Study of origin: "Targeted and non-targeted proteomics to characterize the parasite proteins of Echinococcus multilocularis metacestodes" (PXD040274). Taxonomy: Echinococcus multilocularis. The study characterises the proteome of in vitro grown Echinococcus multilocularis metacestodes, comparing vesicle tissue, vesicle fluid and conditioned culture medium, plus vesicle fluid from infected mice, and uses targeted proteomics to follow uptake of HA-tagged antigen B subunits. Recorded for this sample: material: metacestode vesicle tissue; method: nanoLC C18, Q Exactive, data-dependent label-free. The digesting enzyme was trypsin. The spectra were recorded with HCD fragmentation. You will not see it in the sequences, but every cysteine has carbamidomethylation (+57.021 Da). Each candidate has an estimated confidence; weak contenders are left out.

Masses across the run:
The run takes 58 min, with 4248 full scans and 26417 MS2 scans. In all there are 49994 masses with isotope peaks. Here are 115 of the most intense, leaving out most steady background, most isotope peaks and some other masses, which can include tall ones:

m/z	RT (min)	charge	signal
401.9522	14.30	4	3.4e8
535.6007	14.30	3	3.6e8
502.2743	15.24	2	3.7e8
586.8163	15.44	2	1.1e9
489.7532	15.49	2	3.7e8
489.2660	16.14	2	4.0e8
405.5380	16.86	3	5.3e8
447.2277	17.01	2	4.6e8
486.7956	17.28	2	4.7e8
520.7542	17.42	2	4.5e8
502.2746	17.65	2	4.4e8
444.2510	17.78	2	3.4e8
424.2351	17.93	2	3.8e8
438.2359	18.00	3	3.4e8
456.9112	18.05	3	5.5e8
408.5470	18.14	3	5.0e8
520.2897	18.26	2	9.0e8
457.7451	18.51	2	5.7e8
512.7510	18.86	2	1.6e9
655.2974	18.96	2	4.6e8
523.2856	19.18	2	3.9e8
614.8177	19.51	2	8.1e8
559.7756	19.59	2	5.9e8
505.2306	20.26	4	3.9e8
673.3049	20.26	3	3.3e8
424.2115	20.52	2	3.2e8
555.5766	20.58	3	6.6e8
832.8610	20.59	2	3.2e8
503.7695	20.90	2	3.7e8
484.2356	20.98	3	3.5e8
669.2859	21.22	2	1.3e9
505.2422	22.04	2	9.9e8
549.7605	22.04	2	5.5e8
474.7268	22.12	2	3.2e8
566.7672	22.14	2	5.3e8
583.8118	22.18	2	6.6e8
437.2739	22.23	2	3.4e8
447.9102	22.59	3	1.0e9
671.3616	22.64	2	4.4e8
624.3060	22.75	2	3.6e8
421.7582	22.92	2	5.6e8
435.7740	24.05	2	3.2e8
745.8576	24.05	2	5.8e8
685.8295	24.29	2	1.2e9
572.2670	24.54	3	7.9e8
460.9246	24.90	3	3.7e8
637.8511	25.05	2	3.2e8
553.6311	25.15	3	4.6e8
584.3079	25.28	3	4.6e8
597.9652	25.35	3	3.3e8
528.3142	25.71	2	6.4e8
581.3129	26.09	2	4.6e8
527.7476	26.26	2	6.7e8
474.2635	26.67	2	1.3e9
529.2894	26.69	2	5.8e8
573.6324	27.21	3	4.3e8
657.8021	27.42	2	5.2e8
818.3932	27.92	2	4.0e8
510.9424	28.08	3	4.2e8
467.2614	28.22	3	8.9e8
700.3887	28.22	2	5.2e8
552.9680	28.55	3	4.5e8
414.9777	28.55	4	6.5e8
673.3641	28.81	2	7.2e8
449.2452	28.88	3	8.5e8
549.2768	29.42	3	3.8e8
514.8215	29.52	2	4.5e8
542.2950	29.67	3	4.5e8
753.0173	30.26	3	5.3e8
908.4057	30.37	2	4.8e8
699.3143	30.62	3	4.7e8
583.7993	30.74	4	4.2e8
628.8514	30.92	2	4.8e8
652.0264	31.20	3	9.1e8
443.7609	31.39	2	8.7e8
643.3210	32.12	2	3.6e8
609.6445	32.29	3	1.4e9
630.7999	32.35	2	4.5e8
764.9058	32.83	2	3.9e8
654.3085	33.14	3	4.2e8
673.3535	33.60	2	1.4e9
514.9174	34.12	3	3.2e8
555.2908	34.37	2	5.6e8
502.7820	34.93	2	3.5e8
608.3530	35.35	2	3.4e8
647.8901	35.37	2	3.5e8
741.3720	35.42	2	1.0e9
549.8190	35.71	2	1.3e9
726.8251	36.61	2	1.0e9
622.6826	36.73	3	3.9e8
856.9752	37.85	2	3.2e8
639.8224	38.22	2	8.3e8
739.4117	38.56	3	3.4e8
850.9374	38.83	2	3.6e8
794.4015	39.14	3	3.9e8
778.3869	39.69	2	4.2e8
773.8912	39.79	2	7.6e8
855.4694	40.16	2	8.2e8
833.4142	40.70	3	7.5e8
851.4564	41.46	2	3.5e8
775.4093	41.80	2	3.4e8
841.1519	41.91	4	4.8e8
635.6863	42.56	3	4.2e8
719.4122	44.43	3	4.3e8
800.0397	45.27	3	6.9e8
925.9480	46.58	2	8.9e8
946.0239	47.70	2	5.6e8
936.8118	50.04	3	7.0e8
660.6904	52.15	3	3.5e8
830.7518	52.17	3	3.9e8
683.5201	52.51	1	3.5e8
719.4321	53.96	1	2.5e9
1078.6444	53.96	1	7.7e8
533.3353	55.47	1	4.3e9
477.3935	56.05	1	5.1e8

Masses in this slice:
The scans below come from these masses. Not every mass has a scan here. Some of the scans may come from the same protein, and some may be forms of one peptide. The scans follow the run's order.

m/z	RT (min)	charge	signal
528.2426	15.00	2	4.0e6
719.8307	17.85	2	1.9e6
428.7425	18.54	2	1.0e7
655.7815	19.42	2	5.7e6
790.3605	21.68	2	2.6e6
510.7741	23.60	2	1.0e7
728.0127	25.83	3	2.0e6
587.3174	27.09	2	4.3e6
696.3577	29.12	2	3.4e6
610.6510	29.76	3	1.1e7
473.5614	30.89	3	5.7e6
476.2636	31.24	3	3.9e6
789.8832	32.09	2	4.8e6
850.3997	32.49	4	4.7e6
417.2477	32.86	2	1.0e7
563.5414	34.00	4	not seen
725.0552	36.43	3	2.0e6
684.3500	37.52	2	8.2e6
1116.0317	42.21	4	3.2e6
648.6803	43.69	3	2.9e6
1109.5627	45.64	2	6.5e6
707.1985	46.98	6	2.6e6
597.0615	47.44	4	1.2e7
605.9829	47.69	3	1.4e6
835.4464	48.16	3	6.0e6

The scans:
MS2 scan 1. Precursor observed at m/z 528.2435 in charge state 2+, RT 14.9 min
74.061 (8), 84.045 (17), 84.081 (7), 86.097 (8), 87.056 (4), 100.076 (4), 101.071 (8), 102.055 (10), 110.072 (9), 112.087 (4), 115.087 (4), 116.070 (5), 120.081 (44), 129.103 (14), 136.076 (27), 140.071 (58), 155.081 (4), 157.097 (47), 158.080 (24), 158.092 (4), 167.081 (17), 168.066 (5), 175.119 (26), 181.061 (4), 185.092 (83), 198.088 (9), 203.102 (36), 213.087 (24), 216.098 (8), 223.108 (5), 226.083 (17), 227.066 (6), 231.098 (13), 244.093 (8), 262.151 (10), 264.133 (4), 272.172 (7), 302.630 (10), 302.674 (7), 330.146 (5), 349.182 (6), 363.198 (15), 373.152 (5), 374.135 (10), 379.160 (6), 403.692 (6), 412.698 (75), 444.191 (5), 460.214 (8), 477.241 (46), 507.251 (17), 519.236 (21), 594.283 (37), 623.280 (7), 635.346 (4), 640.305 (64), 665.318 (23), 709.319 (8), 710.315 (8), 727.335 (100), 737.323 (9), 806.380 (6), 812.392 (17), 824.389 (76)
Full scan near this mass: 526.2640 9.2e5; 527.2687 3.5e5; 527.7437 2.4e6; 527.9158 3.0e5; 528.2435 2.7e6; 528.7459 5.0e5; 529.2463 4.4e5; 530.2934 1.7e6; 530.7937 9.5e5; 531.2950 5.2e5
Best hit: QDFASGTSSR
Reliability: 0.98
Ions assigned: 74.061 imm(T), 84.045 imm(Q-NH3), 101.071 a1, 112.087 imm(R-NH3), 120.081 imm(F), 158.092 y1-NH3, 175.119 y1, 216.098 a2, 226.083 b2-H2O, 227.066 b2-NH3, 244.093 b2, 262.151 y2, 349.182 y3, 373.152 b3-H2O, 374.135 b3-NH3, 444.191 b4-H2O, 507.251 y5, 519.236 precursor-H2O²⁺, 594.283 y6, 665.318 y7, 812.392 y8
Another precursor seems to contribute: ETPSYNTSR, 2+, precursor 527.74. Ions: 231.098 b2, 363.198 y3, 477.241 y4, 640.305 y5, 727.335 y6, 824.389 y7

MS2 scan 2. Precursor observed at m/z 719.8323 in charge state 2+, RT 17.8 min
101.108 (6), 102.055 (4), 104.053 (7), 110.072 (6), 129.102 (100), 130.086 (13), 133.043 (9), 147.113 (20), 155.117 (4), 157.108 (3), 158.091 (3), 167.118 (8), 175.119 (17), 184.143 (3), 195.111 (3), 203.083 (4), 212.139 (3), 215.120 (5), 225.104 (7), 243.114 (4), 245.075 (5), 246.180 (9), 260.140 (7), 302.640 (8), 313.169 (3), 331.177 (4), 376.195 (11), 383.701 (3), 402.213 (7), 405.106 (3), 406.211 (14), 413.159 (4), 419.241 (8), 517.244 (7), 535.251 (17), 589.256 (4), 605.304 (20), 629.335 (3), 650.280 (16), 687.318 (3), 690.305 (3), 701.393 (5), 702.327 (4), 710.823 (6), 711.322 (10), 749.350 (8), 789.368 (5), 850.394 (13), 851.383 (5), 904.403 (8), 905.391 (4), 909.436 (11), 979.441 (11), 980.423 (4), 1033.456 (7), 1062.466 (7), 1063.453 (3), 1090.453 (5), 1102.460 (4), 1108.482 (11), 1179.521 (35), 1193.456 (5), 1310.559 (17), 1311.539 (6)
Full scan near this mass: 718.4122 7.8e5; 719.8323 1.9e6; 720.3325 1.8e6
Best hit: KMAEETVDECVK
Reliability: 0.99
Ions assigned: 101.108 a1, 102.055 imm(E), 104.053 imm(M), 129.102 y1-H2O, 130.086 y1-NH3, 133.043 imm(C(cam)), 147.113 y1, 203.083 internal MA, 243.114 b2-NH3, 245.075 internal DE, 246.180 y2, 260.140 b2, 313.169 b3-H2O, 331.177 b3, 405.106 internal DEC, 406.211 y3, 517.244 y4-H2O, 535.251 y4, 589.256 b5, 650.280 y5, 690.305 b6, 710.823 precursor-H2O²⁺, 711.322 precursor-NH3²⁺, 749.350 y6, 789.368 b7, 850.394 y7, 904.403 b8, 979.441 y8, 1033.456 b9, 1090.453 y9-H2O, 1108.482 y9, 1179.521 y10, 1310.559 y11

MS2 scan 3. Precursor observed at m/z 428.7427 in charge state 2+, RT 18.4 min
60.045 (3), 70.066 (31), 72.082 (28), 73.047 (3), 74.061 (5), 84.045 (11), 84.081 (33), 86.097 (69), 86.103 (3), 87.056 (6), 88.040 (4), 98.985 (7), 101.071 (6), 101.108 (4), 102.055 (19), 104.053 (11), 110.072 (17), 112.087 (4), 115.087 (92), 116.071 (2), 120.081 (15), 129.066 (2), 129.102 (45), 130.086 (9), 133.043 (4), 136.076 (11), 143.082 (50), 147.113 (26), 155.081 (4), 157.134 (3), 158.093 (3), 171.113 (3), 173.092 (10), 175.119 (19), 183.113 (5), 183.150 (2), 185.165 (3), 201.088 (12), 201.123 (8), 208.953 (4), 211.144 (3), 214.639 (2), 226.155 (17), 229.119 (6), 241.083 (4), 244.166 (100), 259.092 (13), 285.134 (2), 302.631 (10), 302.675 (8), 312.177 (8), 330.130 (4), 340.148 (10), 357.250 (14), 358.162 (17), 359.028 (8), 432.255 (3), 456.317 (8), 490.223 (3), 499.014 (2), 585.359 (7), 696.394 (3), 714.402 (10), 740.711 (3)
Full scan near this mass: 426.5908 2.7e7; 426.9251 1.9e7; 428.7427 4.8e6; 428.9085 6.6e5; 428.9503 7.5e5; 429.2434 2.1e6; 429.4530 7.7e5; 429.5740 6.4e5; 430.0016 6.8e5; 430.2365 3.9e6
Best hit: AAEEVLPK
Reliability: 0.99
Ions assigned: 70.066 imm(P), 72.082 imm(V), 84.045 imm(E-H2O), 84.081 imm(K-NH3), 86.097 imm(L/I), 101.108 imm(K), 102.055 imm(E), 115.087 a2, 129.102 y1-H2O, 130.086 y1-NH3, 143.082 b2, 147.113 y1, 173.092 internal AE-CO, 183.150 internal LP-CO, 201.088 internal AE, 201.123 internal EV-CO, 211.144 internal LP, 226.155 y2-H2O, 229.119 internal EV, 241.083 internal EE-H2O, 244.166 y2, 259.092 internal EE, 330.130 internal AEE, 340.148 internal EEV-H2O, 357.250 y3, 358.162 internal EEV, 456.317 y4, 585.359 y5, 696.394 y6-H2O, 714.402 y6

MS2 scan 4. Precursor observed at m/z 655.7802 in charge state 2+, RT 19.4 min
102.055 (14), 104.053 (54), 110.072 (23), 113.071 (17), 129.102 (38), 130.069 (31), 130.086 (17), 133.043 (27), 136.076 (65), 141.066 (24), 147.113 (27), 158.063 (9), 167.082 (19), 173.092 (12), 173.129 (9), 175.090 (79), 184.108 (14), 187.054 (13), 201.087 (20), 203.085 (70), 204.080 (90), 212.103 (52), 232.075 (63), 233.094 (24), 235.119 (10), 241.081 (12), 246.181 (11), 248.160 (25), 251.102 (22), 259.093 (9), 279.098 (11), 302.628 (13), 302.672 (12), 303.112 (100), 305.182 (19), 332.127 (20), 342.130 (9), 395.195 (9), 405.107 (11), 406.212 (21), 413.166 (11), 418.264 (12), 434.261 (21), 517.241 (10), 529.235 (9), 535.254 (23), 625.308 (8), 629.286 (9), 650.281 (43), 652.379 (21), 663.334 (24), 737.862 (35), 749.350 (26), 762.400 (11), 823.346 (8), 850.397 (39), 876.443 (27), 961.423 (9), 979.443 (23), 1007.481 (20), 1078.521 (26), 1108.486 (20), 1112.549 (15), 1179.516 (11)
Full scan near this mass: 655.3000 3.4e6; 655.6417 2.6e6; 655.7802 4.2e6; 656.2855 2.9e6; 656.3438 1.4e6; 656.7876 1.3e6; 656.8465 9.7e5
Against scan 2, the neutral mass is about 128.10 Da lighter. Recurring here: that scan's y3, y4, y5, y6, y7, y8, y9 and y10.
Best hit: MAEETVDECVK
Reliability: 0.90
Ions assigned: 102.055 imm(E), 104.053 imm(M), 129.102 y1-H2O, 130.086 y1-NH3, 133.043 imm(C(cam)), 147.113 y1, 175.090 a2, 203.085 b2, 246.181 y2, 332.127 b3, 405.107 internal DEC, 406.212 y3, 517.241 y4-H2O, 535.254 y4, 650.281 y5, 749.350 y6, 850.397 y7, 961.423 y8-H2O, 979.443 y8, 1108.486 y9, 1179.516 y10
Another precursor seems to contribute: CAAMNVNDSVTK, 2+, precursor 655.30. Ions: 232.075 b2, 248.160 y2, 303.112 b3, 434.261 y4, 663.334 y6, 762.400 y7, 876.443 y8, 1007.481 y9, 1078.521 y10

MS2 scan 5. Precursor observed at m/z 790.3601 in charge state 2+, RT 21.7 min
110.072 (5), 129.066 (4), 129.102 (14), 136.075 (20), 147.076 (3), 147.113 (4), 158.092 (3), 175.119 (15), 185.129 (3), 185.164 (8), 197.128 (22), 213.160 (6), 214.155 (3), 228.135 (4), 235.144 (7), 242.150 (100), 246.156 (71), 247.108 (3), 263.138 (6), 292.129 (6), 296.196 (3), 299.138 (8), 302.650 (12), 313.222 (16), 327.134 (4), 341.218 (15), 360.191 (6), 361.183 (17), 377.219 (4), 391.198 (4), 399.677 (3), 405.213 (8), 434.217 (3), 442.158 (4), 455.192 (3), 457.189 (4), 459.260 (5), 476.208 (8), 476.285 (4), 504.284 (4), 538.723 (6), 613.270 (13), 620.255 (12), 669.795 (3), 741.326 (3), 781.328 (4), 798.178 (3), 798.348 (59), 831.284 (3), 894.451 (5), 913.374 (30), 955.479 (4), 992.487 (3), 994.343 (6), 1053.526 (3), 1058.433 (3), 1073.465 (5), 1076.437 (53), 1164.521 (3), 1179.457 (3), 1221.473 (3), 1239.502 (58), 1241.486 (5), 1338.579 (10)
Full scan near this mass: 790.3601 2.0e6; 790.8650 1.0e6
Best hit: GALVYYDGQHDDAR
Reliability: 0.99
Ions assigned: 110.072 imm(H), 129.066 b2, 136.075 imm(Y), 158.092 y1-NH3, 175.119 y1, 185.129 internal AL, 185.164 internal LV-CO, 213.160 internal LV, 214.155 a3, 235.144 internal VY-CO, 242.150 b3, 246.156 y2, 263.138 internal VY, 299.138 internal YY-CO, 313.222 a4, 327.134 internal YY, 341.218 b4, 361.183 y3, 399.677 y7²⁺, 442.158 internal YYD, 457.189 y8²⁺, 476.208 y4, 476.285 a5, 504.284 b5, 538.723 y9²⁺, 613.270 y5, 620.255 y10²⁺, 669.795 y11²⁺, 741.326 y6, 781.328 y7-NH3, 798.348 y7, 913.374 y8, 1058.433 y9-H2O, 1076.437 y9, 1239.502 y10, 1338.579 y11

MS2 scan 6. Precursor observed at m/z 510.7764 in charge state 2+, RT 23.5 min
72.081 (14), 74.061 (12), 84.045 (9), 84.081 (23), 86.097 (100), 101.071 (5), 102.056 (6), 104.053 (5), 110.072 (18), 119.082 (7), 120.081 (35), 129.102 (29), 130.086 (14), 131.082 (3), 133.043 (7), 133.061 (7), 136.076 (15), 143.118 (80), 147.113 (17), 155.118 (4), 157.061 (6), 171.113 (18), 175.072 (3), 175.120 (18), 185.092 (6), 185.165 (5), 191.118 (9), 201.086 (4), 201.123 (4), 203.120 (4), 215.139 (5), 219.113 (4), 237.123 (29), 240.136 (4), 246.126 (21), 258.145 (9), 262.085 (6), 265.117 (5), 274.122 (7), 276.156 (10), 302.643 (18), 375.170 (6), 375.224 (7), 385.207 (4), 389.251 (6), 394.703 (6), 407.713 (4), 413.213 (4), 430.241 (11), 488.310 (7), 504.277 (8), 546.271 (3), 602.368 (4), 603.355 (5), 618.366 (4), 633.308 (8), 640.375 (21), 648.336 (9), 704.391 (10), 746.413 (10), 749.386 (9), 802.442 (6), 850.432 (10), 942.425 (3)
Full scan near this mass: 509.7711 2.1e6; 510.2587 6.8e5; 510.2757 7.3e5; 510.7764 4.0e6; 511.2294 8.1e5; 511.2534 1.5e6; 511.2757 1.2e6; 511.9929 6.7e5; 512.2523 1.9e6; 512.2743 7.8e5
Best hit: GLTTCLVEK
Reliability: 0.90
Ions assigned: 72.081 imm(V), 74.061 imm(T), 84.045 imm(E-H2O), 84.081 imm(K-NH3), 86.097 imm(L/I), 102.056 imm(E), 129.102 y1-H2O, 130.086 y1-NH3, 133.043 imm(C(cam)), 143.118 a2, 147.113 y1, 171.113 b2, 258.145 y2-H2O, 276.156 y2, 375.170 internal TCL, 375.224 y3, 488.310 y4, 648.336 y5, 749.386 y6, 850.432 y7

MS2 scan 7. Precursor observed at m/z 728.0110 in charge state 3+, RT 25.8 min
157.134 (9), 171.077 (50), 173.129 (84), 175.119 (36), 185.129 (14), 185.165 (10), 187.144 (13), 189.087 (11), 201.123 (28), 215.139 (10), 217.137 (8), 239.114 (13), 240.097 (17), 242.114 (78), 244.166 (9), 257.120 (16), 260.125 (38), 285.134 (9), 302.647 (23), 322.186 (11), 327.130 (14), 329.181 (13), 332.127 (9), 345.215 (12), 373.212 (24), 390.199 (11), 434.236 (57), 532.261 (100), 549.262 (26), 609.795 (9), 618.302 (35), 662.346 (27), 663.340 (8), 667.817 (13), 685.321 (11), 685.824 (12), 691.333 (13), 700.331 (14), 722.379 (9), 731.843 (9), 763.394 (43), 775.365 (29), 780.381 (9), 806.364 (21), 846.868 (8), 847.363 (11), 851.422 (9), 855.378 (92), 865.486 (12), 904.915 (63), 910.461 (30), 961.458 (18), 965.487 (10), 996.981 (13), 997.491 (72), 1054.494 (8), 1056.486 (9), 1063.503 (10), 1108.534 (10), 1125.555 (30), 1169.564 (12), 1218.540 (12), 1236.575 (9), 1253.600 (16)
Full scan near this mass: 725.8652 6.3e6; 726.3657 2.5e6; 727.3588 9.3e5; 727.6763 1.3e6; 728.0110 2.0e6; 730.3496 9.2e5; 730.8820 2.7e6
Best hit: STALVCSQVGDTRPLTCCR isolated at M+1
Reliability: 0.99
Ions assigned: 157.134 internal AL-CO, 171.077 b2-H2O, 175.119 y1, 185.129 internal AL, 187.144 internal LT-CO, 189.087 b2, 215.139 internal LT, 242.114 b3-H2O, 260.125 b3, 345.215 a4, 373.212 b4, 532.261 y8²⁺, 667.817 y11²⁺, 731.843 y12²⁺, 775.365 y13²⁺, 806.364 y6, 846.868 y14-NH3²⁺, 847.363 y14-NH3²⁺ isotope, 855.378 y14²⁺, 904.915 y15²⁺, 961.458 y16²⁺, 996.981 y17²⁺, 997.491 y17²⁺ isotope, 1063.503 y8, 1218.540 y10-NH3

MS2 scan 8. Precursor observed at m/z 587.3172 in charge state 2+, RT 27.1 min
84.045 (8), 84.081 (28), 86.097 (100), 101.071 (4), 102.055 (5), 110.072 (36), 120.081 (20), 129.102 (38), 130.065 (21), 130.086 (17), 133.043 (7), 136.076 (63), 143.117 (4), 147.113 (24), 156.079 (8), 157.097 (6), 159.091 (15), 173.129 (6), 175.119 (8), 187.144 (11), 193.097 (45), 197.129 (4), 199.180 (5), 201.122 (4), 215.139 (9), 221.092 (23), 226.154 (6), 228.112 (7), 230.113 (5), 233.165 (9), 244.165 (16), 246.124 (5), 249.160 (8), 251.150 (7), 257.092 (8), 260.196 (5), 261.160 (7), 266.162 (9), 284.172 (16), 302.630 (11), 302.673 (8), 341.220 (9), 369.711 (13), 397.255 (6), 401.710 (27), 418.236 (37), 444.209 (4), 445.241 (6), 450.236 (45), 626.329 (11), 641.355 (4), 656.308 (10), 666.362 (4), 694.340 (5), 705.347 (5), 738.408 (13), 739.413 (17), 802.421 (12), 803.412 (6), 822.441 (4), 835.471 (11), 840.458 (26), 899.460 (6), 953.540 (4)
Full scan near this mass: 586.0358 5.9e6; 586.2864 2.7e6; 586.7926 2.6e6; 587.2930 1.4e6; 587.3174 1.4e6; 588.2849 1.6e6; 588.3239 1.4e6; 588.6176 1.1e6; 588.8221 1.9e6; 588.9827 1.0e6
Best hit: GYITLNDLHK
Reliability: 0.99
Ions assigned: 84.081 imm(K-NH3), 86.097 imm(L/I), 110.072 imm(H), 129.102 y1-H2O, 130.086 y1-NH3, 136.076 imm(Y), 147.113 y1, 187.144 internal IT-CO, 193.097 a2, 197.129 internal IT-H2O, 215.139 internal IT, 221.092 b2, 251.150 internal LH, 266.162 y2-H2O, 284.172 y2, 397.255 y3, 444.209 internal TLND, 626.329 y5, 739.413 y6, 822.441 y7-H2O, 840.458 y7, 953.540 y8

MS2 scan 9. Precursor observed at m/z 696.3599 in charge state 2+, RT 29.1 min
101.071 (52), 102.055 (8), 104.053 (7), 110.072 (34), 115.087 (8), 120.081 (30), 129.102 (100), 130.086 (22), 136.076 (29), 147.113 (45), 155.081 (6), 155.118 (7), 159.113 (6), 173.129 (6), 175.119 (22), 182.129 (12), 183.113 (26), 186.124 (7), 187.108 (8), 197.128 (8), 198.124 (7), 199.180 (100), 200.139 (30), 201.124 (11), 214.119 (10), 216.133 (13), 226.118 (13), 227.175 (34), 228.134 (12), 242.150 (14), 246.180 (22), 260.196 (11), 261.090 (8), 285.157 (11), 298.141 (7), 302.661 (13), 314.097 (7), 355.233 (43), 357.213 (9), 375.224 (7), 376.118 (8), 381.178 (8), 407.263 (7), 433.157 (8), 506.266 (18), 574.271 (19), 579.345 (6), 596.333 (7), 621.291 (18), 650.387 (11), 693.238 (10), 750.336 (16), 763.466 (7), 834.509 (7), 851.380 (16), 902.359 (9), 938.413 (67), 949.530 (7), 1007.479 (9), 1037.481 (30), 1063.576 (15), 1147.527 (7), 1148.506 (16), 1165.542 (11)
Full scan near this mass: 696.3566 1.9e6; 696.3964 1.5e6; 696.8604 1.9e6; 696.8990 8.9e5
Best hit: LIQVSTEDMEVK
Reliability: 0.99
Ions assigned: 101.071 imm(Q), 102.055 imm(E), 104.053 imm(M), 129.102 y1-H2O, 130.086 y1-NH3, 147.113 y1, 159.113 internal VS-CO, 187.108 internal VS, 199.180 a2, 200.139 internal QV-CO, 227.175 b2, 228.134 internal QV, 242.150 internal IQ, 246.180 y2, 261.090 internal ME, 355.233 b3, 357.213 y3-H2O, 375.224 y3, 376.118 internal EDM, 433.157 internal STED, 506.266 y4, 574.271 y10-H2O²⁺, 621.291 y5, 750.336 y6, 851.380 y7, 938.413 y8, 1037.481 y9, 1147.527 y10-H2O, 1148.506 y10-NH3, 1165.542 y10

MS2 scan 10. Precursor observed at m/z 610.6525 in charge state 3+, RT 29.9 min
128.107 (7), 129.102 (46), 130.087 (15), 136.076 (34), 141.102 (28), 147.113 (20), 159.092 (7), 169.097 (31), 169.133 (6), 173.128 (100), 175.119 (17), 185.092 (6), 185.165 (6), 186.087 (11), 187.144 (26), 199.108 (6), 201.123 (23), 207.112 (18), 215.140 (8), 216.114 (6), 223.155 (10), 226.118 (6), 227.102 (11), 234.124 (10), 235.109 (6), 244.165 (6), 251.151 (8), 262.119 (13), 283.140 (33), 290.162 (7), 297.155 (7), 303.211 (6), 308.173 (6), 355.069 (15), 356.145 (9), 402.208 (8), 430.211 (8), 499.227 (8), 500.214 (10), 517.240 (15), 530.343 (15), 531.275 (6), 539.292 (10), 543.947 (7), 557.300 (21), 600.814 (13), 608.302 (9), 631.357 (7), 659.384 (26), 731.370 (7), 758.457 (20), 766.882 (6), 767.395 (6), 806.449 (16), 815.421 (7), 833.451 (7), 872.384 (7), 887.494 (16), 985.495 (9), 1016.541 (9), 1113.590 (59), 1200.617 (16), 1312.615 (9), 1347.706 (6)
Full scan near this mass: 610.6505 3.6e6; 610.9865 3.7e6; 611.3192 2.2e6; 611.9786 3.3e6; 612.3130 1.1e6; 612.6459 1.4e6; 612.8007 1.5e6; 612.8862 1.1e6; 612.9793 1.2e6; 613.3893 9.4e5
Best hit: TVPANFSPEEVENIRK
Reliability: 0.99
Ions assigned: 129.102 y1-H2O, 130.087 y1-NH3, 141.102 internal PA-CO, 147.113 y1, 169.097 internal PA, 173.128 a2, 185.092 internal SP, 186.087 internal AN, 199.108 internal PE-CO, 201.123 b2, 207.112 internal FS-CO, 227.102 internal PE, 234.124 internal NF-CO, 235.109 internal FS, 262.119 internal NF, 283.140 internal PAN, 303.211 y2, 356.145 internal PEE, 430.211 internal PANF, 517.240 internal PANFS, 530.343 y4, 543.947 y14³⁺, 557.300 y9²⁺, 600.814 y10²⁺, 659.384 y5, 731.370 y12²⁺, 758.457 y6, 766.882 y13²⁺, 815.421 y14²⁺, 887.494 y7, 1016.541 y8, 1113.590 y9, 1200.617 y10, 1347.706 y11

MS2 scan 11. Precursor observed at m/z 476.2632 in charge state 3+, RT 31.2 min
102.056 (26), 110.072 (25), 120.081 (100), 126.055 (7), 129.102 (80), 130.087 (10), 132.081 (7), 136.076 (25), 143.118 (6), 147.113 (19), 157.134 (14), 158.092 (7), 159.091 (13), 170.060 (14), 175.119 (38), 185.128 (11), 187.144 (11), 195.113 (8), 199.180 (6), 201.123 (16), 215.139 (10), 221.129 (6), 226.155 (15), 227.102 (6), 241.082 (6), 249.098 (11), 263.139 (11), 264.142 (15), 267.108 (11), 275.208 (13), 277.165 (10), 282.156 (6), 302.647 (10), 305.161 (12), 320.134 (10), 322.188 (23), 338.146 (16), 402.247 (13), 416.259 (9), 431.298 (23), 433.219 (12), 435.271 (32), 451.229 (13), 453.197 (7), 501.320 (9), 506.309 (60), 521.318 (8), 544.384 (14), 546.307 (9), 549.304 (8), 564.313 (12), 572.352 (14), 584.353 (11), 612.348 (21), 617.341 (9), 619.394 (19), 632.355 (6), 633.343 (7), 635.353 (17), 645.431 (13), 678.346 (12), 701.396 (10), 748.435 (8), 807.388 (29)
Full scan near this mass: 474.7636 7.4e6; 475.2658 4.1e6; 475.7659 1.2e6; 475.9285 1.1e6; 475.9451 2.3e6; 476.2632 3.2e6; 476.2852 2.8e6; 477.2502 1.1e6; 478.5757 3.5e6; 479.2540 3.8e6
Best hit: KPPPEEELALFR isolated at M+1
Reliability: 0.99
Ions assigned: 102.056 imm(E), 120.081 imm(F), 158.092 y1-NH3, 175.119 y1, 226.155 b2, 305.161 y2-NH3, 322.188 y2, 402.247 b4-H2O, 435.271 y3, 453.197 internal PPEE, 506.309 y4, 549.304 b5, 619.394 y5, 678.346 b6, 748.435 y6, 807.388 b7

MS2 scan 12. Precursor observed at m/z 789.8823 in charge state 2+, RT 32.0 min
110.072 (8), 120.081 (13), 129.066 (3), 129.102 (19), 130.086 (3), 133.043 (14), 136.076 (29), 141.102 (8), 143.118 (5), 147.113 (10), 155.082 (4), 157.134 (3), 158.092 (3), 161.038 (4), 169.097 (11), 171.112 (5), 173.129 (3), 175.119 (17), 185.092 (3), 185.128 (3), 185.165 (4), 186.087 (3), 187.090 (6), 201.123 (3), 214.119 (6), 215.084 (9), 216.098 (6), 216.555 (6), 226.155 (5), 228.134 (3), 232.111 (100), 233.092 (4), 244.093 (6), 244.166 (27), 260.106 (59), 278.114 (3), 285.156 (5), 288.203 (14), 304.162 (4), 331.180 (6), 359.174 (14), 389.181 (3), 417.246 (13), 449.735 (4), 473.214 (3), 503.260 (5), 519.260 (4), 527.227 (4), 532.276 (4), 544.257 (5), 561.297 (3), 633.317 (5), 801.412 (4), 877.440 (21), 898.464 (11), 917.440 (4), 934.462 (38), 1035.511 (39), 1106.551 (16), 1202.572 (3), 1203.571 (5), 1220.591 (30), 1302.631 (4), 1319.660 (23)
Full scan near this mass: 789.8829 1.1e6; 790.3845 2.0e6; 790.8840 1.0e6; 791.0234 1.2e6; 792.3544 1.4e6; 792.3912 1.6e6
Best hit: CVVNATGPFTDEIR
Reliability: 0.99
Ions assigned: 120.081 imm(F), 133.043 a1, 155.082 internal GP, 158.092 y1-NH3, 175.119 y1, 186.087 internal NA, 214.119 internal VN, 232.111 a2, 260.106 b2, 285.156 internal VNA, 288.203 y2, 331.180 a3, 359.174 b3, 417.246 y3, 473.214 b4, 527.227 b5-NH3, 532.276 y4, 544.257 b5, 633.317 y5, 877.440 y7, 917.440 y8-NH3, 934.462 y8, 1035.511 y9, 1106.551 y10, 1202.572 y11-H2O, 1203.571 y11-NH3, 1220.591 y11, 1302.631 y12-NH3, 1319.660 y12

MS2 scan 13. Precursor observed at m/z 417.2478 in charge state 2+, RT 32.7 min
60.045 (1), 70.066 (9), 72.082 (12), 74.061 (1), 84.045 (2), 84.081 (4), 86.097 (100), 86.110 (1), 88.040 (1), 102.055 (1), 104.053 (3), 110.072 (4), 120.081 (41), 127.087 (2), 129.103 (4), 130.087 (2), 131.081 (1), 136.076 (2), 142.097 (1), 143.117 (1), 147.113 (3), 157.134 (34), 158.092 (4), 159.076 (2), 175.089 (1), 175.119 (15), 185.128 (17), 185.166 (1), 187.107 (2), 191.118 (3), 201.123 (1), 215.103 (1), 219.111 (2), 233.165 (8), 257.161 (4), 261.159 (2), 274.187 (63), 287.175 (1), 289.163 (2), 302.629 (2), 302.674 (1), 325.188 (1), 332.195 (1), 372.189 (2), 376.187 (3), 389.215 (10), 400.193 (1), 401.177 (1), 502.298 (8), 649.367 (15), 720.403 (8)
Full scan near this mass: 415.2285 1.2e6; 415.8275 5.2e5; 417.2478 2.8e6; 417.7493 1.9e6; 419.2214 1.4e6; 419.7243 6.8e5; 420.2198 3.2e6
Best hit: LAFLDVR
Reliability: 0.99
Ions assigned: 72.082 imm(V), 86.097 imm(L/I), 88.040 imm(D), 120.081 imm(F), 157.134 a2, 158.092 y1-NH3, 175.119 y1, 185.128 b2, 187.107 internal DV-CO, 191.118 internal AF-CO, 215.103 internal DV, 219.111 internal AF, 233.165 internal FL-CO, 257.161 y2-NH3, 261.159 internal FL, 274.187 y2, 325.188 y5²⁺, 332.195 b3, 372.189 y3-NH3, 376.187 internal FLD, 389.215 y3, 502.298 y4, 649.367 y5, 720.403 y6

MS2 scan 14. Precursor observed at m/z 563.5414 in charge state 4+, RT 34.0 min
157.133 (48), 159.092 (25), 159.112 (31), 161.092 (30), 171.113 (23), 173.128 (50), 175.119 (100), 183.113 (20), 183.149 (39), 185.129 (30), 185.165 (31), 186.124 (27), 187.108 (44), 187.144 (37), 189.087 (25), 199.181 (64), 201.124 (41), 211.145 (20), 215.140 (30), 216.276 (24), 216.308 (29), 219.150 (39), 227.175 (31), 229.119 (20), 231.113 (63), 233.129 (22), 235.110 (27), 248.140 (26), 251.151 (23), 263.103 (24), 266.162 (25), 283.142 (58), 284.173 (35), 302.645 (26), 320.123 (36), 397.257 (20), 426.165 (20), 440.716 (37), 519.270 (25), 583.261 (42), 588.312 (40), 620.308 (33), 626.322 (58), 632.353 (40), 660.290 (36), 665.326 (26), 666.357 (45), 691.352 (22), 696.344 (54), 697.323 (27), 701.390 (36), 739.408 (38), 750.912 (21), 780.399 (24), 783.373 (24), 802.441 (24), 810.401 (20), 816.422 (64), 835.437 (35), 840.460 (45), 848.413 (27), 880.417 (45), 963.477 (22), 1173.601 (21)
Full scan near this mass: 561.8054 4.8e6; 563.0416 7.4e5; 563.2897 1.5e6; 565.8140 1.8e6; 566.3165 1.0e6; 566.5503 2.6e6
Best hit: QFSSIDVDGKGYITLNDLHK isolated at M+1
Reliability: 0.90
Ions assigned: 248.140 a2, 266.162 y2-H2O, 284.173 y2, 397.257 y3, 626.322 y5, 739.408 y6, 835.437 y15-H2O²⁺, 840.460 y7

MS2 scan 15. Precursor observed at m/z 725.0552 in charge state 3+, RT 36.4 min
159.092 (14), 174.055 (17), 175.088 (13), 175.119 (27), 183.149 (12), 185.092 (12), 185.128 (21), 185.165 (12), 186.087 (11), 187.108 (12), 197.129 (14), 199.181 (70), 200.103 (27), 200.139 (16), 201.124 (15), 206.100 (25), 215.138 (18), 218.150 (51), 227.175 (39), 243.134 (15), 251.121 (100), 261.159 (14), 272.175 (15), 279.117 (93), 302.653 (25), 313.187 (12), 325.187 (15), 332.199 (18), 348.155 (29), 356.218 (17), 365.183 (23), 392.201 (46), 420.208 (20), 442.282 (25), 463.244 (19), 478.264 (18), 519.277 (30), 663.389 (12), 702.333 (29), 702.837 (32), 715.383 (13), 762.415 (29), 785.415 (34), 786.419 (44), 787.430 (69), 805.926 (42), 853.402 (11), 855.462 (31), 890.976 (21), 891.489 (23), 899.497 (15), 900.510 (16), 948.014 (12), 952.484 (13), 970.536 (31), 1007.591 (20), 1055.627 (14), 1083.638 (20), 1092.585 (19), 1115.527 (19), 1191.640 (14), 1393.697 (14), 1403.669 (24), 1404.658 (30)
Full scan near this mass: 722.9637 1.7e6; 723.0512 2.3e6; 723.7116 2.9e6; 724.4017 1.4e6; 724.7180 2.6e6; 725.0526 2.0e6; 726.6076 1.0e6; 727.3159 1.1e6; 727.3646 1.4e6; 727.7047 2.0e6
Best hit: MFLAVSGGPAQRPILDVSDAK isolated at M+1
Reliability: 0.90
Ions assigned: 200.139 y2-H2O, 201.124 y2-NH3, 218.150 y2, 251.121 a2, 279.117 b2, 332.199 internal FLA, 392.201 b3, 420.208 y4, 463.244 b4, 519.277 y5, 663.389 internal PAQRPI, 762.415 y15²⁺, 805.926 y16²⁺, 855.462 y17²⁺, 890.976 y18²⁺

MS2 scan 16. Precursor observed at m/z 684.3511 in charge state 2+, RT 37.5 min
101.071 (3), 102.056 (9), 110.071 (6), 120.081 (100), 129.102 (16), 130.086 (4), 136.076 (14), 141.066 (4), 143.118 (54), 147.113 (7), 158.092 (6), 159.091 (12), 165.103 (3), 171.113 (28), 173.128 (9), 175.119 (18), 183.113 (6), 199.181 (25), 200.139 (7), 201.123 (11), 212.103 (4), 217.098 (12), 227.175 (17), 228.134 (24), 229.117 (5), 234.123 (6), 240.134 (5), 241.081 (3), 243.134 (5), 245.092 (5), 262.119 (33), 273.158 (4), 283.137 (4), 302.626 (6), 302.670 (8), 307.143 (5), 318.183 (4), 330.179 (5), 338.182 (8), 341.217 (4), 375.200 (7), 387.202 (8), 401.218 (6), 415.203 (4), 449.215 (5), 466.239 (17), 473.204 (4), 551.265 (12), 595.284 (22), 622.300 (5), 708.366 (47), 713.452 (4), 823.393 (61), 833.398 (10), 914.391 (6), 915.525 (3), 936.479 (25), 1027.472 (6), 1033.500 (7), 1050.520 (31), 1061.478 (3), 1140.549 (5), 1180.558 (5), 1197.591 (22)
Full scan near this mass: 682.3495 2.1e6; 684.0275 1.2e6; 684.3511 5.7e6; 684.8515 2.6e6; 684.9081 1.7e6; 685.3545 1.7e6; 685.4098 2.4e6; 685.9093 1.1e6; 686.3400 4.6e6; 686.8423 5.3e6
Best hit: AVFNLDLEQYR
Reliability: 0.99
Ions assigned: 101.071 imm(Q), 102.056 imm(E), 120.081 imm(F), 136.076 imm(Y), 143.118 a2, 158.092 y1-NH3, 171.113 b2, 175.119 y1, 200.139 internal NL-CO, 201.123 internal LD-CO, 228.134 internal NL, 229.117 internal LD, 234.123 internal FN-CO, 243.134 internal LE, 262.119 internal FN, 318.183 b3, 338.182 y2, 375.200 internal FNL, 449.215 y3-NH3, 466.239 y3, 595.284 y4, 708.366 y5, 823.393 y6, 936.479 y7, 1033.500 y8-NH3, 1050.520 y8, 1180.558 y9-NH3, 1197.591 y9

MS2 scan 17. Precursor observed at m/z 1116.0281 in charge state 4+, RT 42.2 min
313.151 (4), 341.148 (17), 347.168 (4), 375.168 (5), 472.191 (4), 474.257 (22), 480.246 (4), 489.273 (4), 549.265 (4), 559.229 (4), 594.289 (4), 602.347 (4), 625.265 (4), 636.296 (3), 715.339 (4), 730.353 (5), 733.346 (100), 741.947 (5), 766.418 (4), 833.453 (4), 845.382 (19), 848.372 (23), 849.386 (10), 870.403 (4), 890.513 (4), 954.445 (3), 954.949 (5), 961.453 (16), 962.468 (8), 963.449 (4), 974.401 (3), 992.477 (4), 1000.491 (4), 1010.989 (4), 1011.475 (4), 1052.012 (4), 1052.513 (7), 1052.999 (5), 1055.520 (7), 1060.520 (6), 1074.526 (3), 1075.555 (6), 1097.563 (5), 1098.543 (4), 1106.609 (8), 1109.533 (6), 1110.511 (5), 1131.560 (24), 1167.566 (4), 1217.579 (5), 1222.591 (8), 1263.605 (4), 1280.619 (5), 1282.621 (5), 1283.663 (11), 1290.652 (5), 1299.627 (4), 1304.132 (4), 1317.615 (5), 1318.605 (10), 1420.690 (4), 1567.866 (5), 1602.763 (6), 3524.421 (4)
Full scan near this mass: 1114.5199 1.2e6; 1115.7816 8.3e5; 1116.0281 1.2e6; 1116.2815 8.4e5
Best hit: MENNKLDPICQPSSGVHIVLPNYYSPENMGLLDPSTTDGR isolated at M+2
Reliability: 0.60
Not ruled out: MENNKLDPICQPSSGVHIVLPNYYSPEN(+0.98)MGLLDPSTTDGR isolated at M+1 (confidence 0.20); MENNKLDPICQPSSGVHIVLPN(+0.98)YYSPENMGLLDPSTTDGR isolated at M+1 (confidence 0.10)
Ions assigned for the leading candidate: 313.151 internal QPS, 341.148 internal PEN, 347.168 y3, 375.168 internal PNY, 549.265 y5, 625.265 internal PNYYS, 636.296 y6, 715.339 y7-H2O, 730.353 b6, 733.346 y7, 845.382 b7, 848.372 y8, 954.445 b17²⁺, 954.949 b17²⁺ isotope, 961.453 y9, 1010.989 b18²⁺, 1052.012 b19-NH3²⁺, 1052.513 b19-NH3²⁺ isotope, 1055.520 b9, 1060.520 b19²⁺, 1074.526 y10, 1131.560 y11, 1222.591 b22²⁺, 1304.132 b23²⁺, 1420.690 b25-NH3²⁺, 1602.763 y15

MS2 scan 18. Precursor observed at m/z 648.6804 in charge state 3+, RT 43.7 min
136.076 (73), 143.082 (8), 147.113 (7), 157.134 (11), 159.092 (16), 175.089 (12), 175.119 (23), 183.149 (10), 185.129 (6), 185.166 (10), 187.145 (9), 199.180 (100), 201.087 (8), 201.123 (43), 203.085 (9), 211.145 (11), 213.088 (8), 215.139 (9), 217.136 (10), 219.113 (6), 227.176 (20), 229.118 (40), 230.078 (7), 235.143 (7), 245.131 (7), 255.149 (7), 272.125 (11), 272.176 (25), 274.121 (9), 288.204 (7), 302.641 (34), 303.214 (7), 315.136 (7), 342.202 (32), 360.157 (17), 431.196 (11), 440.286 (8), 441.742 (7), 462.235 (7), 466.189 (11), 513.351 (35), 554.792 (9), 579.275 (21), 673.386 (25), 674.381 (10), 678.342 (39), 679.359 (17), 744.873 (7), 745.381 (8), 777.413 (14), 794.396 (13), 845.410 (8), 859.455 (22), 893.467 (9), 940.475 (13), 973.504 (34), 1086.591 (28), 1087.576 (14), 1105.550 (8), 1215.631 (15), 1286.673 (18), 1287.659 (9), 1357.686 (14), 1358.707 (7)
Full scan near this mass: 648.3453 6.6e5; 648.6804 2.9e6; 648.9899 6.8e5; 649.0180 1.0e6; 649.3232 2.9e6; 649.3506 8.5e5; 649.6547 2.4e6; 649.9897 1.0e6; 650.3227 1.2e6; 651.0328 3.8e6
Best hit: LIDLMAAELNWCPLRK isolated at M+1
Reliability: 0.99
Ions assigned: 147.113 y1, 159.092 imm(W), 199.180 a2, 227.176 b2, 272.125 internal AAE, 274.121 internal MAA, 303.214 y2, 342.202 b3, 360.157 internal DLM, 431.196 internal DLMA, 513.351 y4, 673.386 y5, 679.359 y11²⁺, 744.873 y12²⁺, 859.455 y6, 973.504 y7, 1086.591 y8, 1215.631 y9, 1286.673 y10, 1357.686 y11

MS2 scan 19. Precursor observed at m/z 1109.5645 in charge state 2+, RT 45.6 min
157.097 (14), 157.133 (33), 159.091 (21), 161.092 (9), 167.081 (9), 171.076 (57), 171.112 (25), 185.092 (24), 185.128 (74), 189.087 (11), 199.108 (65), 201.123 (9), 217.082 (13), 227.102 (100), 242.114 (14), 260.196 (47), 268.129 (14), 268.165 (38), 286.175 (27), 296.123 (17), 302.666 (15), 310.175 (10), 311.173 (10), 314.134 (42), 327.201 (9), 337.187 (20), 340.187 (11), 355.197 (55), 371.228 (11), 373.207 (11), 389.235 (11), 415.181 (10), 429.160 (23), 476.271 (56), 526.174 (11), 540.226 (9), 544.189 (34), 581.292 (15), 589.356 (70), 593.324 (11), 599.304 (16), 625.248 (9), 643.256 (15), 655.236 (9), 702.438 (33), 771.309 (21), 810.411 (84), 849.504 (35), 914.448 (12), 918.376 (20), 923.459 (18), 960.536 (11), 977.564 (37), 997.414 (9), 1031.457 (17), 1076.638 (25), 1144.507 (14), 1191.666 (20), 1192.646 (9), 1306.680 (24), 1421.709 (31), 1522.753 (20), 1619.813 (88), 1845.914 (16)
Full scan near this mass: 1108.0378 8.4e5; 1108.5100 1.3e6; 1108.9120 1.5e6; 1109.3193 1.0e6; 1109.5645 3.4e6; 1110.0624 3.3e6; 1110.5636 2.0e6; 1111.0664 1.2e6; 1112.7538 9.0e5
Best hit: LATSPEPTDDDVQFILSEIK
Reliability: 0.99
Ions assigned: 157.097 internal SP-CO, 157.133 a2, 161.092 internal TS-CO, 167.081 internal SP-H2O, 171.076 internal TS-H2O, 171.112 internal PT-CO, 185.092 internal SP, 185.128 b2, 189.087 internal TS, 199.108 internal PT, 201.123 internal LS, 217.082 internal TD, 227.102 internal PE, 260.196 y2, 268.165 b3-H2O, 286.175 b3, 296.123 internal SPE-H2O, 314.134 internal SPE, 355.197 b4-H2O, 371.228 y3-H2O, 373.207 b4, 389.235 y3, 415.181 internal TSPE, 429.160 internal PTDD, 476.271 y4, 540.226 internal PEPTD, 544.189 internal PTDDD, 581.292 b6-H2O, 589.356 y5, 599.304 b6, 643.256 internal PTDDDV, 702.438 y6, 810.411 y14²⁺, 849.504 y7, 914.448 y16-H2O²⁺, 923.459 y16²⁺, 960.536 y8-NH3, 977.564 y8, 1076.638 y9, 1191.666 y10, 1306.680 y11, 1421.709 y12, 1522.753 y13, 1619.813 y14, 1845.914 y16

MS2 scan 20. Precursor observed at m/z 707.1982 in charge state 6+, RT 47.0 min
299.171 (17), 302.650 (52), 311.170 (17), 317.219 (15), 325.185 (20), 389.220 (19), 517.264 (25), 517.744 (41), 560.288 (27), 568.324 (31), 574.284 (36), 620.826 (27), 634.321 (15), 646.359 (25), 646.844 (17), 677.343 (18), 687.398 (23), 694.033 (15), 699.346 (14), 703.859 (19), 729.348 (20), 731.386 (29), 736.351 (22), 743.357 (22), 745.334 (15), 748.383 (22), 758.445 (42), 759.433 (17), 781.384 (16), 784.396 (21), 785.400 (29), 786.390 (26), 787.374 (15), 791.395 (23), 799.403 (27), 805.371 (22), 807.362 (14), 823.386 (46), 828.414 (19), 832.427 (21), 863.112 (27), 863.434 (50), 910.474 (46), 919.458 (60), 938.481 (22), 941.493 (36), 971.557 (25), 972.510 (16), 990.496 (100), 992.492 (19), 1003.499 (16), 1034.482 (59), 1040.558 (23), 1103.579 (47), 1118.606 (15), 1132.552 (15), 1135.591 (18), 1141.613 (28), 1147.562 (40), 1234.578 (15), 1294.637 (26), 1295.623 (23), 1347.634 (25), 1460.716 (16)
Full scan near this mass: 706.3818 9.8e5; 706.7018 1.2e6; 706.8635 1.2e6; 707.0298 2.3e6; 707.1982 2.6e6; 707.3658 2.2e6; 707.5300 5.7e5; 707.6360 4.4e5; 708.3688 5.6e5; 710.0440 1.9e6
Best hit: LNGAHGWSPNLFIQLSQEYGIDRDVAIHLASTYGGHAVK isolated at M+3
Reliability: 0.85
Not ruled out: something unlisted (confidence 0.15)
Ions assigned: 317.219 y3, 325.185 internal PNL, 389.220 internal FIQ, 517.744 b10²⁺, 568.324 y6, 574.284 b11²⁺, 620.826 y12²⁺, 694.033 y20³⁺, 703.859 precursor-NH3⁶⁺, 731.386 y7, 736.351 b7, 748.383 y21³⁺, 791.395 y22³⁺, 805.371 b8-H2O, 823.386 b8, 832.427 y8, 863.112 y24³⁺, 919.458 y9, 990.496 y10, 1034.482 b10, 1040.558 y20²⁺, 1103.579 y11, 1147.562 b11, 1294.637 b12, 1347.634 b24-H2O²⁺

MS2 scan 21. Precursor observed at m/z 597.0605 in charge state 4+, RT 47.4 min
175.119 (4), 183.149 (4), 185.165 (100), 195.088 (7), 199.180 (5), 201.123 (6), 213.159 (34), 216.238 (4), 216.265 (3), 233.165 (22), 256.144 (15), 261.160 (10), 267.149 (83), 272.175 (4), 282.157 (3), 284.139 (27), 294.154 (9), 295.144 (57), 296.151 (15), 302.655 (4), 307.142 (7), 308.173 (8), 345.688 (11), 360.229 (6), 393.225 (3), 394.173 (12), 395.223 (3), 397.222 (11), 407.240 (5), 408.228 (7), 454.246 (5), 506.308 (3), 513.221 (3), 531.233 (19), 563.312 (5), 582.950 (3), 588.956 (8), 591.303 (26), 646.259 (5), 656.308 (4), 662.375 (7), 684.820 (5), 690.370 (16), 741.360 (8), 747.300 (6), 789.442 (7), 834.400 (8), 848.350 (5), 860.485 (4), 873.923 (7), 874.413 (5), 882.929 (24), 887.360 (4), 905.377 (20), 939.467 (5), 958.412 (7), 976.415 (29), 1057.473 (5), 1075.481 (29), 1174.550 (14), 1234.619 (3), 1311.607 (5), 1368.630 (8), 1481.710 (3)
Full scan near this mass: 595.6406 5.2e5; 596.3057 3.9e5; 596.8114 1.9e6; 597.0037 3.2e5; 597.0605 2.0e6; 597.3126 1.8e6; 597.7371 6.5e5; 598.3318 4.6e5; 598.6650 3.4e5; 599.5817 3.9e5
Best hit: VIFFLPWLGHVVAGTTDHSCK isolated at M+1
Reliability: 0.99
Ions assigned: 185.165 a2, 195.088 internal GH, 213.159 b2, 233.165 internal IF-CO, 256.144 internal PW-CO, 261.160 internal IF, 267.149 internal FF-CO, 284.139 internal PW, 294.154 internal GHV, 295.144 internal FF, 307.142 y2, 308.173 internal LGH, 360.229 b3, 393.225 internal GHVV, 394.173 y3, 397.222 internal LPW, 407.240 internal LGHV, 408.228 internal IFF, 454.246 internal PWLG, 513.221 y4-H2O, 531.233 y4, 588.956 y16³⁺, 591.303 internal PWLGH, 646.259 y5, 656.308 y12²⁺, 684.820 y13²⁺, 690.370 internal PWLGHV, 741.360 y14²⁺, 747.300 y6, 834.400 y15²⁺, 848.350 y7, 873.923 y16-H2O²⁺, 874.413 y16-NH3²⁺, 882.929 y16²⁺, 887.360 y8-H2O, 905.377 y8, 939.467 y17²⁺, 958.412 y9-H2O, 976.415 y9, 1057.473 y10-H2O, 1075.481 y10, 1174.550 y11, 1311.607 y12, 1368.630 y13, 1481.710 y14

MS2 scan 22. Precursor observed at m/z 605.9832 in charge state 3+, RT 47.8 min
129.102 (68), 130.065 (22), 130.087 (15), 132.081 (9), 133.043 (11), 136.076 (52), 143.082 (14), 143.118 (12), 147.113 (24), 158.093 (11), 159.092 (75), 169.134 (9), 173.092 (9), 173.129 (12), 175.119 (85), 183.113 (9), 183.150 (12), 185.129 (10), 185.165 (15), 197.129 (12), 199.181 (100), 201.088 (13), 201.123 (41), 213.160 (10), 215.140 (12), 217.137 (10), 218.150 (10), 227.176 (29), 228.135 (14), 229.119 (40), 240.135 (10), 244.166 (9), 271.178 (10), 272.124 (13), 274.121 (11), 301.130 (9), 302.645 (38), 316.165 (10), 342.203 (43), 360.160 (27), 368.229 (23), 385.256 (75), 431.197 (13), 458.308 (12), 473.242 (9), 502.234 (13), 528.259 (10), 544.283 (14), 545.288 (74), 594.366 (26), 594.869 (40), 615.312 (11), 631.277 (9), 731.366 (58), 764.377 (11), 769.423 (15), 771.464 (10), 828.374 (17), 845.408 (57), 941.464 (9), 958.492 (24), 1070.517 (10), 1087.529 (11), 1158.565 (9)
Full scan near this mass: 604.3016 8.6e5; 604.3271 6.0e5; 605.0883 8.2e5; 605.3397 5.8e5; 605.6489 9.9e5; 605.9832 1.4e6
Best hit: LIDLMAAELNWCPLR isolated at M+1
Reliability: 0.99
Ions assigned: 133.043 imm(C(cam)), 143.082 internal AA, 158.093 y1-NH3, 159.092 imm(W), 173.092 internal AE-CO, 175.119 y1, 199.181 a2, 201.088 internal AE, 201.123 internal ID-CO, 227.176 b2, 228.135 internal LN, 229.119 internal ID, 271.178 y2-NH3, 272.124 internal AAE, 274.121 internal MAA, 301.130 internal NW, 342.203 b3, 360.160 internal DLM, 368.229 y3-NH3, 385.256 y3, 431.197 internal DLMA, 473.242 internal IDLM, 528.259 y4-NH3, 545.288 y4, 615.312 y10²⁺, 731.366 y5, 845.408 y6, 941.464 y7-NH3, 958.492 y7, 1070.517 y8-NH3, 1087.529 y8, 1158.565 y9

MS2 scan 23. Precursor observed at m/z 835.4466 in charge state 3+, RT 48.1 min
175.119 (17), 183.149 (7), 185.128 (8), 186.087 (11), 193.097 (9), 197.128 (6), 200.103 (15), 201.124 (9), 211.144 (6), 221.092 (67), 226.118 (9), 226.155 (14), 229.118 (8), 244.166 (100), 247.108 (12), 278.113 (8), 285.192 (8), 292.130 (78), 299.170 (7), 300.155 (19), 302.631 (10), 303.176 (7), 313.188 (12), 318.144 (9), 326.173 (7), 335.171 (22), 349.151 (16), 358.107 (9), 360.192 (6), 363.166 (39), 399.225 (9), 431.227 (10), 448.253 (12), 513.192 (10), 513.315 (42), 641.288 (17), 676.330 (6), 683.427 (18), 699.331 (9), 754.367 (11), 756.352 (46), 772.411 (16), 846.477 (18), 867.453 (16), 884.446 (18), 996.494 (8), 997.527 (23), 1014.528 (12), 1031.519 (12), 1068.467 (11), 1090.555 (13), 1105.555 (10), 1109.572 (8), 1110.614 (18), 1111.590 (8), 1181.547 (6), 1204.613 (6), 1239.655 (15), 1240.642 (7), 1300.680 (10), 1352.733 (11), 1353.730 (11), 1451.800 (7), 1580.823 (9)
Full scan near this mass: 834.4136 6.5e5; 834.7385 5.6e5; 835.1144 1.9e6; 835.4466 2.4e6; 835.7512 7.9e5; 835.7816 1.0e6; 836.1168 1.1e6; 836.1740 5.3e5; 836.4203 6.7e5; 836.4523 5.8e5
Best hit: YGAAIANYVEVLELLKGPNEDPK isolated at M+1
Reliability: 0.90
Ions assigned: 185.128 internal AI, 186.087 internal AN, 193.097 a2, 200.103 internal GAA, 201.124 internal VE-CO, 221.092 b2, 226.155 y2-H2O, 229.118 internal VE, 244.166 y2, 278.113 internal NY, 292.130 b3, 299.170 internal IAN, 313.188 internal GAAI, 335.171 a4, 349.151 internal ANY, 363.166 b4, 699.331 y6, 756.352 y7, 884.446 y8, 997.527 y9, 1014.528 y18²⁺, 1110.614 y10, 1239.655 y11, 1352.733 y12, 1353.730 y12 isotope, 1451.800 y13

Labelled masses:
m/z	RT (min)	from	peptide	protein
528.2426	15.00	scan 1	QDFASGTSSR	Glycerol-3-phosphate dehydrogenase (A0A068YAX8)
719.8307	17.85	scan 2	KMAEETVDECVK	Glycerol-3-phosphate dehydrogenase (A0A068YAX8)
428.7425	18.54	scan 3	AAEEVLPK	Glycerol-3-phosphate dehydrogenase (A0A068YAX8)
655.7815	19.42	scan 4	MAEETVDECVK	Glycerol-3-phosphate dehydrogenase (A0A068YAX8)
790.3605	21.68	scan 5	GALVYYDGQHDDAR	Glycerol-3-phosphate dehydrogenase (A0A068YAX8)
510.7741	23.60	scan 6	GLTTCLVEK	Glycerol-3-phosphate dehydrogenase (A0A068YAX8)
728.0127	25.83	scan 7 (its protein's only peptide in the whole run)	STALVCSQVGDTRPLTCCR isolated at M+1	U4:U6 small nuclear ribonucleoprotein Prp4 (A0A068Y737) (rests on one peptide)
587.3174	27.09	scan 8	GYITLNDLHK	Glycerol-3-phosphate dehydrogenase (A0A068YAX8)
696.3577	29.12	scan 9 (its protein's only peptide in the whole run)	LIQVSTEDMEVK	U4:U6 small nuclear ribonucleoprotein Prp4 (A0A068Y737) (rests on one peptide)
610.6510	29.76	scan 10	TVPANFSPEEVENIRK	Glycerol-3-phosphate dehydrogenase (A0A068YAX8)
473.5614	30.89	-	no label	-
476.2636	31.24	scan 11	KPPPEEELALFR isolated at M+1	Glycerol-3-phosphate dehydrogenase (A0A068YAX8)
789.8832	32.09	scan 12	CVVNATGPFTDEIR	Glycerol-3-phosphate dehydrogenase (A0A068YAX8)
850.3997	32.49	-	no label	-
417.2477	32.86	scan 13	LAFLDVR	Glycerol-3-phosphate dehydrogenase (A0A068YAX8)
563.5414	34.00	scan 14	QFSSIDVDGKGYITLNDLHK isolated at M+1	Glycerol-3-phosphate dehydrogenase (A0A068YAX8)
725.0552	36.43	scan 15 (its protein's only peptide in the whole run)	MFLAVSGGPAQRPILDVSDAK isolated at M+1	U4:U6 small nuclear ribonucleoprotein Prp4 (A0A068Y737) (rests on one peptide)
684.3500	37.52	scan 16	AVFNLDLEQYR	Glycerol-3-phosphate dehydrogenase (A0A068YAX8)
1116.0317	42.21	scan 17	MENNKLDPICQPSSGVHIVLPNYYSPENMGLLDPSTTDGR isolated at M+2 (uncertain)	Glycerol-3-phosphate dehydrogenase (A0A068YAX8)
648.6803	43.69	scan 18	LIDLMAAELNWCPLRK isolated at M+1	Glycerol-3-phosphate dehydrogenase (A0A068YAX8)
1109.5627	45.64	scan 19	LATSPEPTDDDVQFILSEIK	Glycerol-3-phosphate dehydrogenase (A0A068YAX8)
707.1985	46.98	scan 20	LNGAHGWSPNLFIQLSQEYGIDRDVAIHLASTYGGHAVK isolated at M+3	Glycerol-3-phosphate dehydrogenase (A0A068YAX8)
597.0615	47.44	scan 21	VIFFLPWLGHVVAGTTDHSCK isolated at M+1	Glycerol-3-phosphate dehydrogenase (A0A068YAX8)
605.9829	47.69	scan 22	LIDLMAAELNWCPLR isolated at M+1	Glycerol-3-phosphate dehydrogenase (A0A068YAX8)
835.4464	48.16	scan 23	YGAAIANYVEVLELLKGPNEDPK isolated at M+1	Glycerol-3-phosphate dehydrogenase (A0A068YAX8)

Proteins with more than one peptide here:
- Scans 1, 2, 3, 4, 5, 6, 8, 10, 11, 12, 13, 14, 16, 17, 18, 19, 20, 21, 22 and 23: 20 peptides of Glycerol-3-phosphate dehydrogenase (EmuJ_000964600, A0A068YAX8). These scans cover residues 52-63, 105-123, 138-148, 227-240, 252-274, 306-319, 321-401, 463-474, 491-529, 580-610 and 634-669 of its 798 residues.
- Scans 7, 9 and 15: 3 peptides of U4:U6 small nuclear ribonucleoprotein Prp4 (EmuJ_000792350, A0A068Y737). These scans cover residues 51-62, 88-108 and 176-194 of its 483 residues.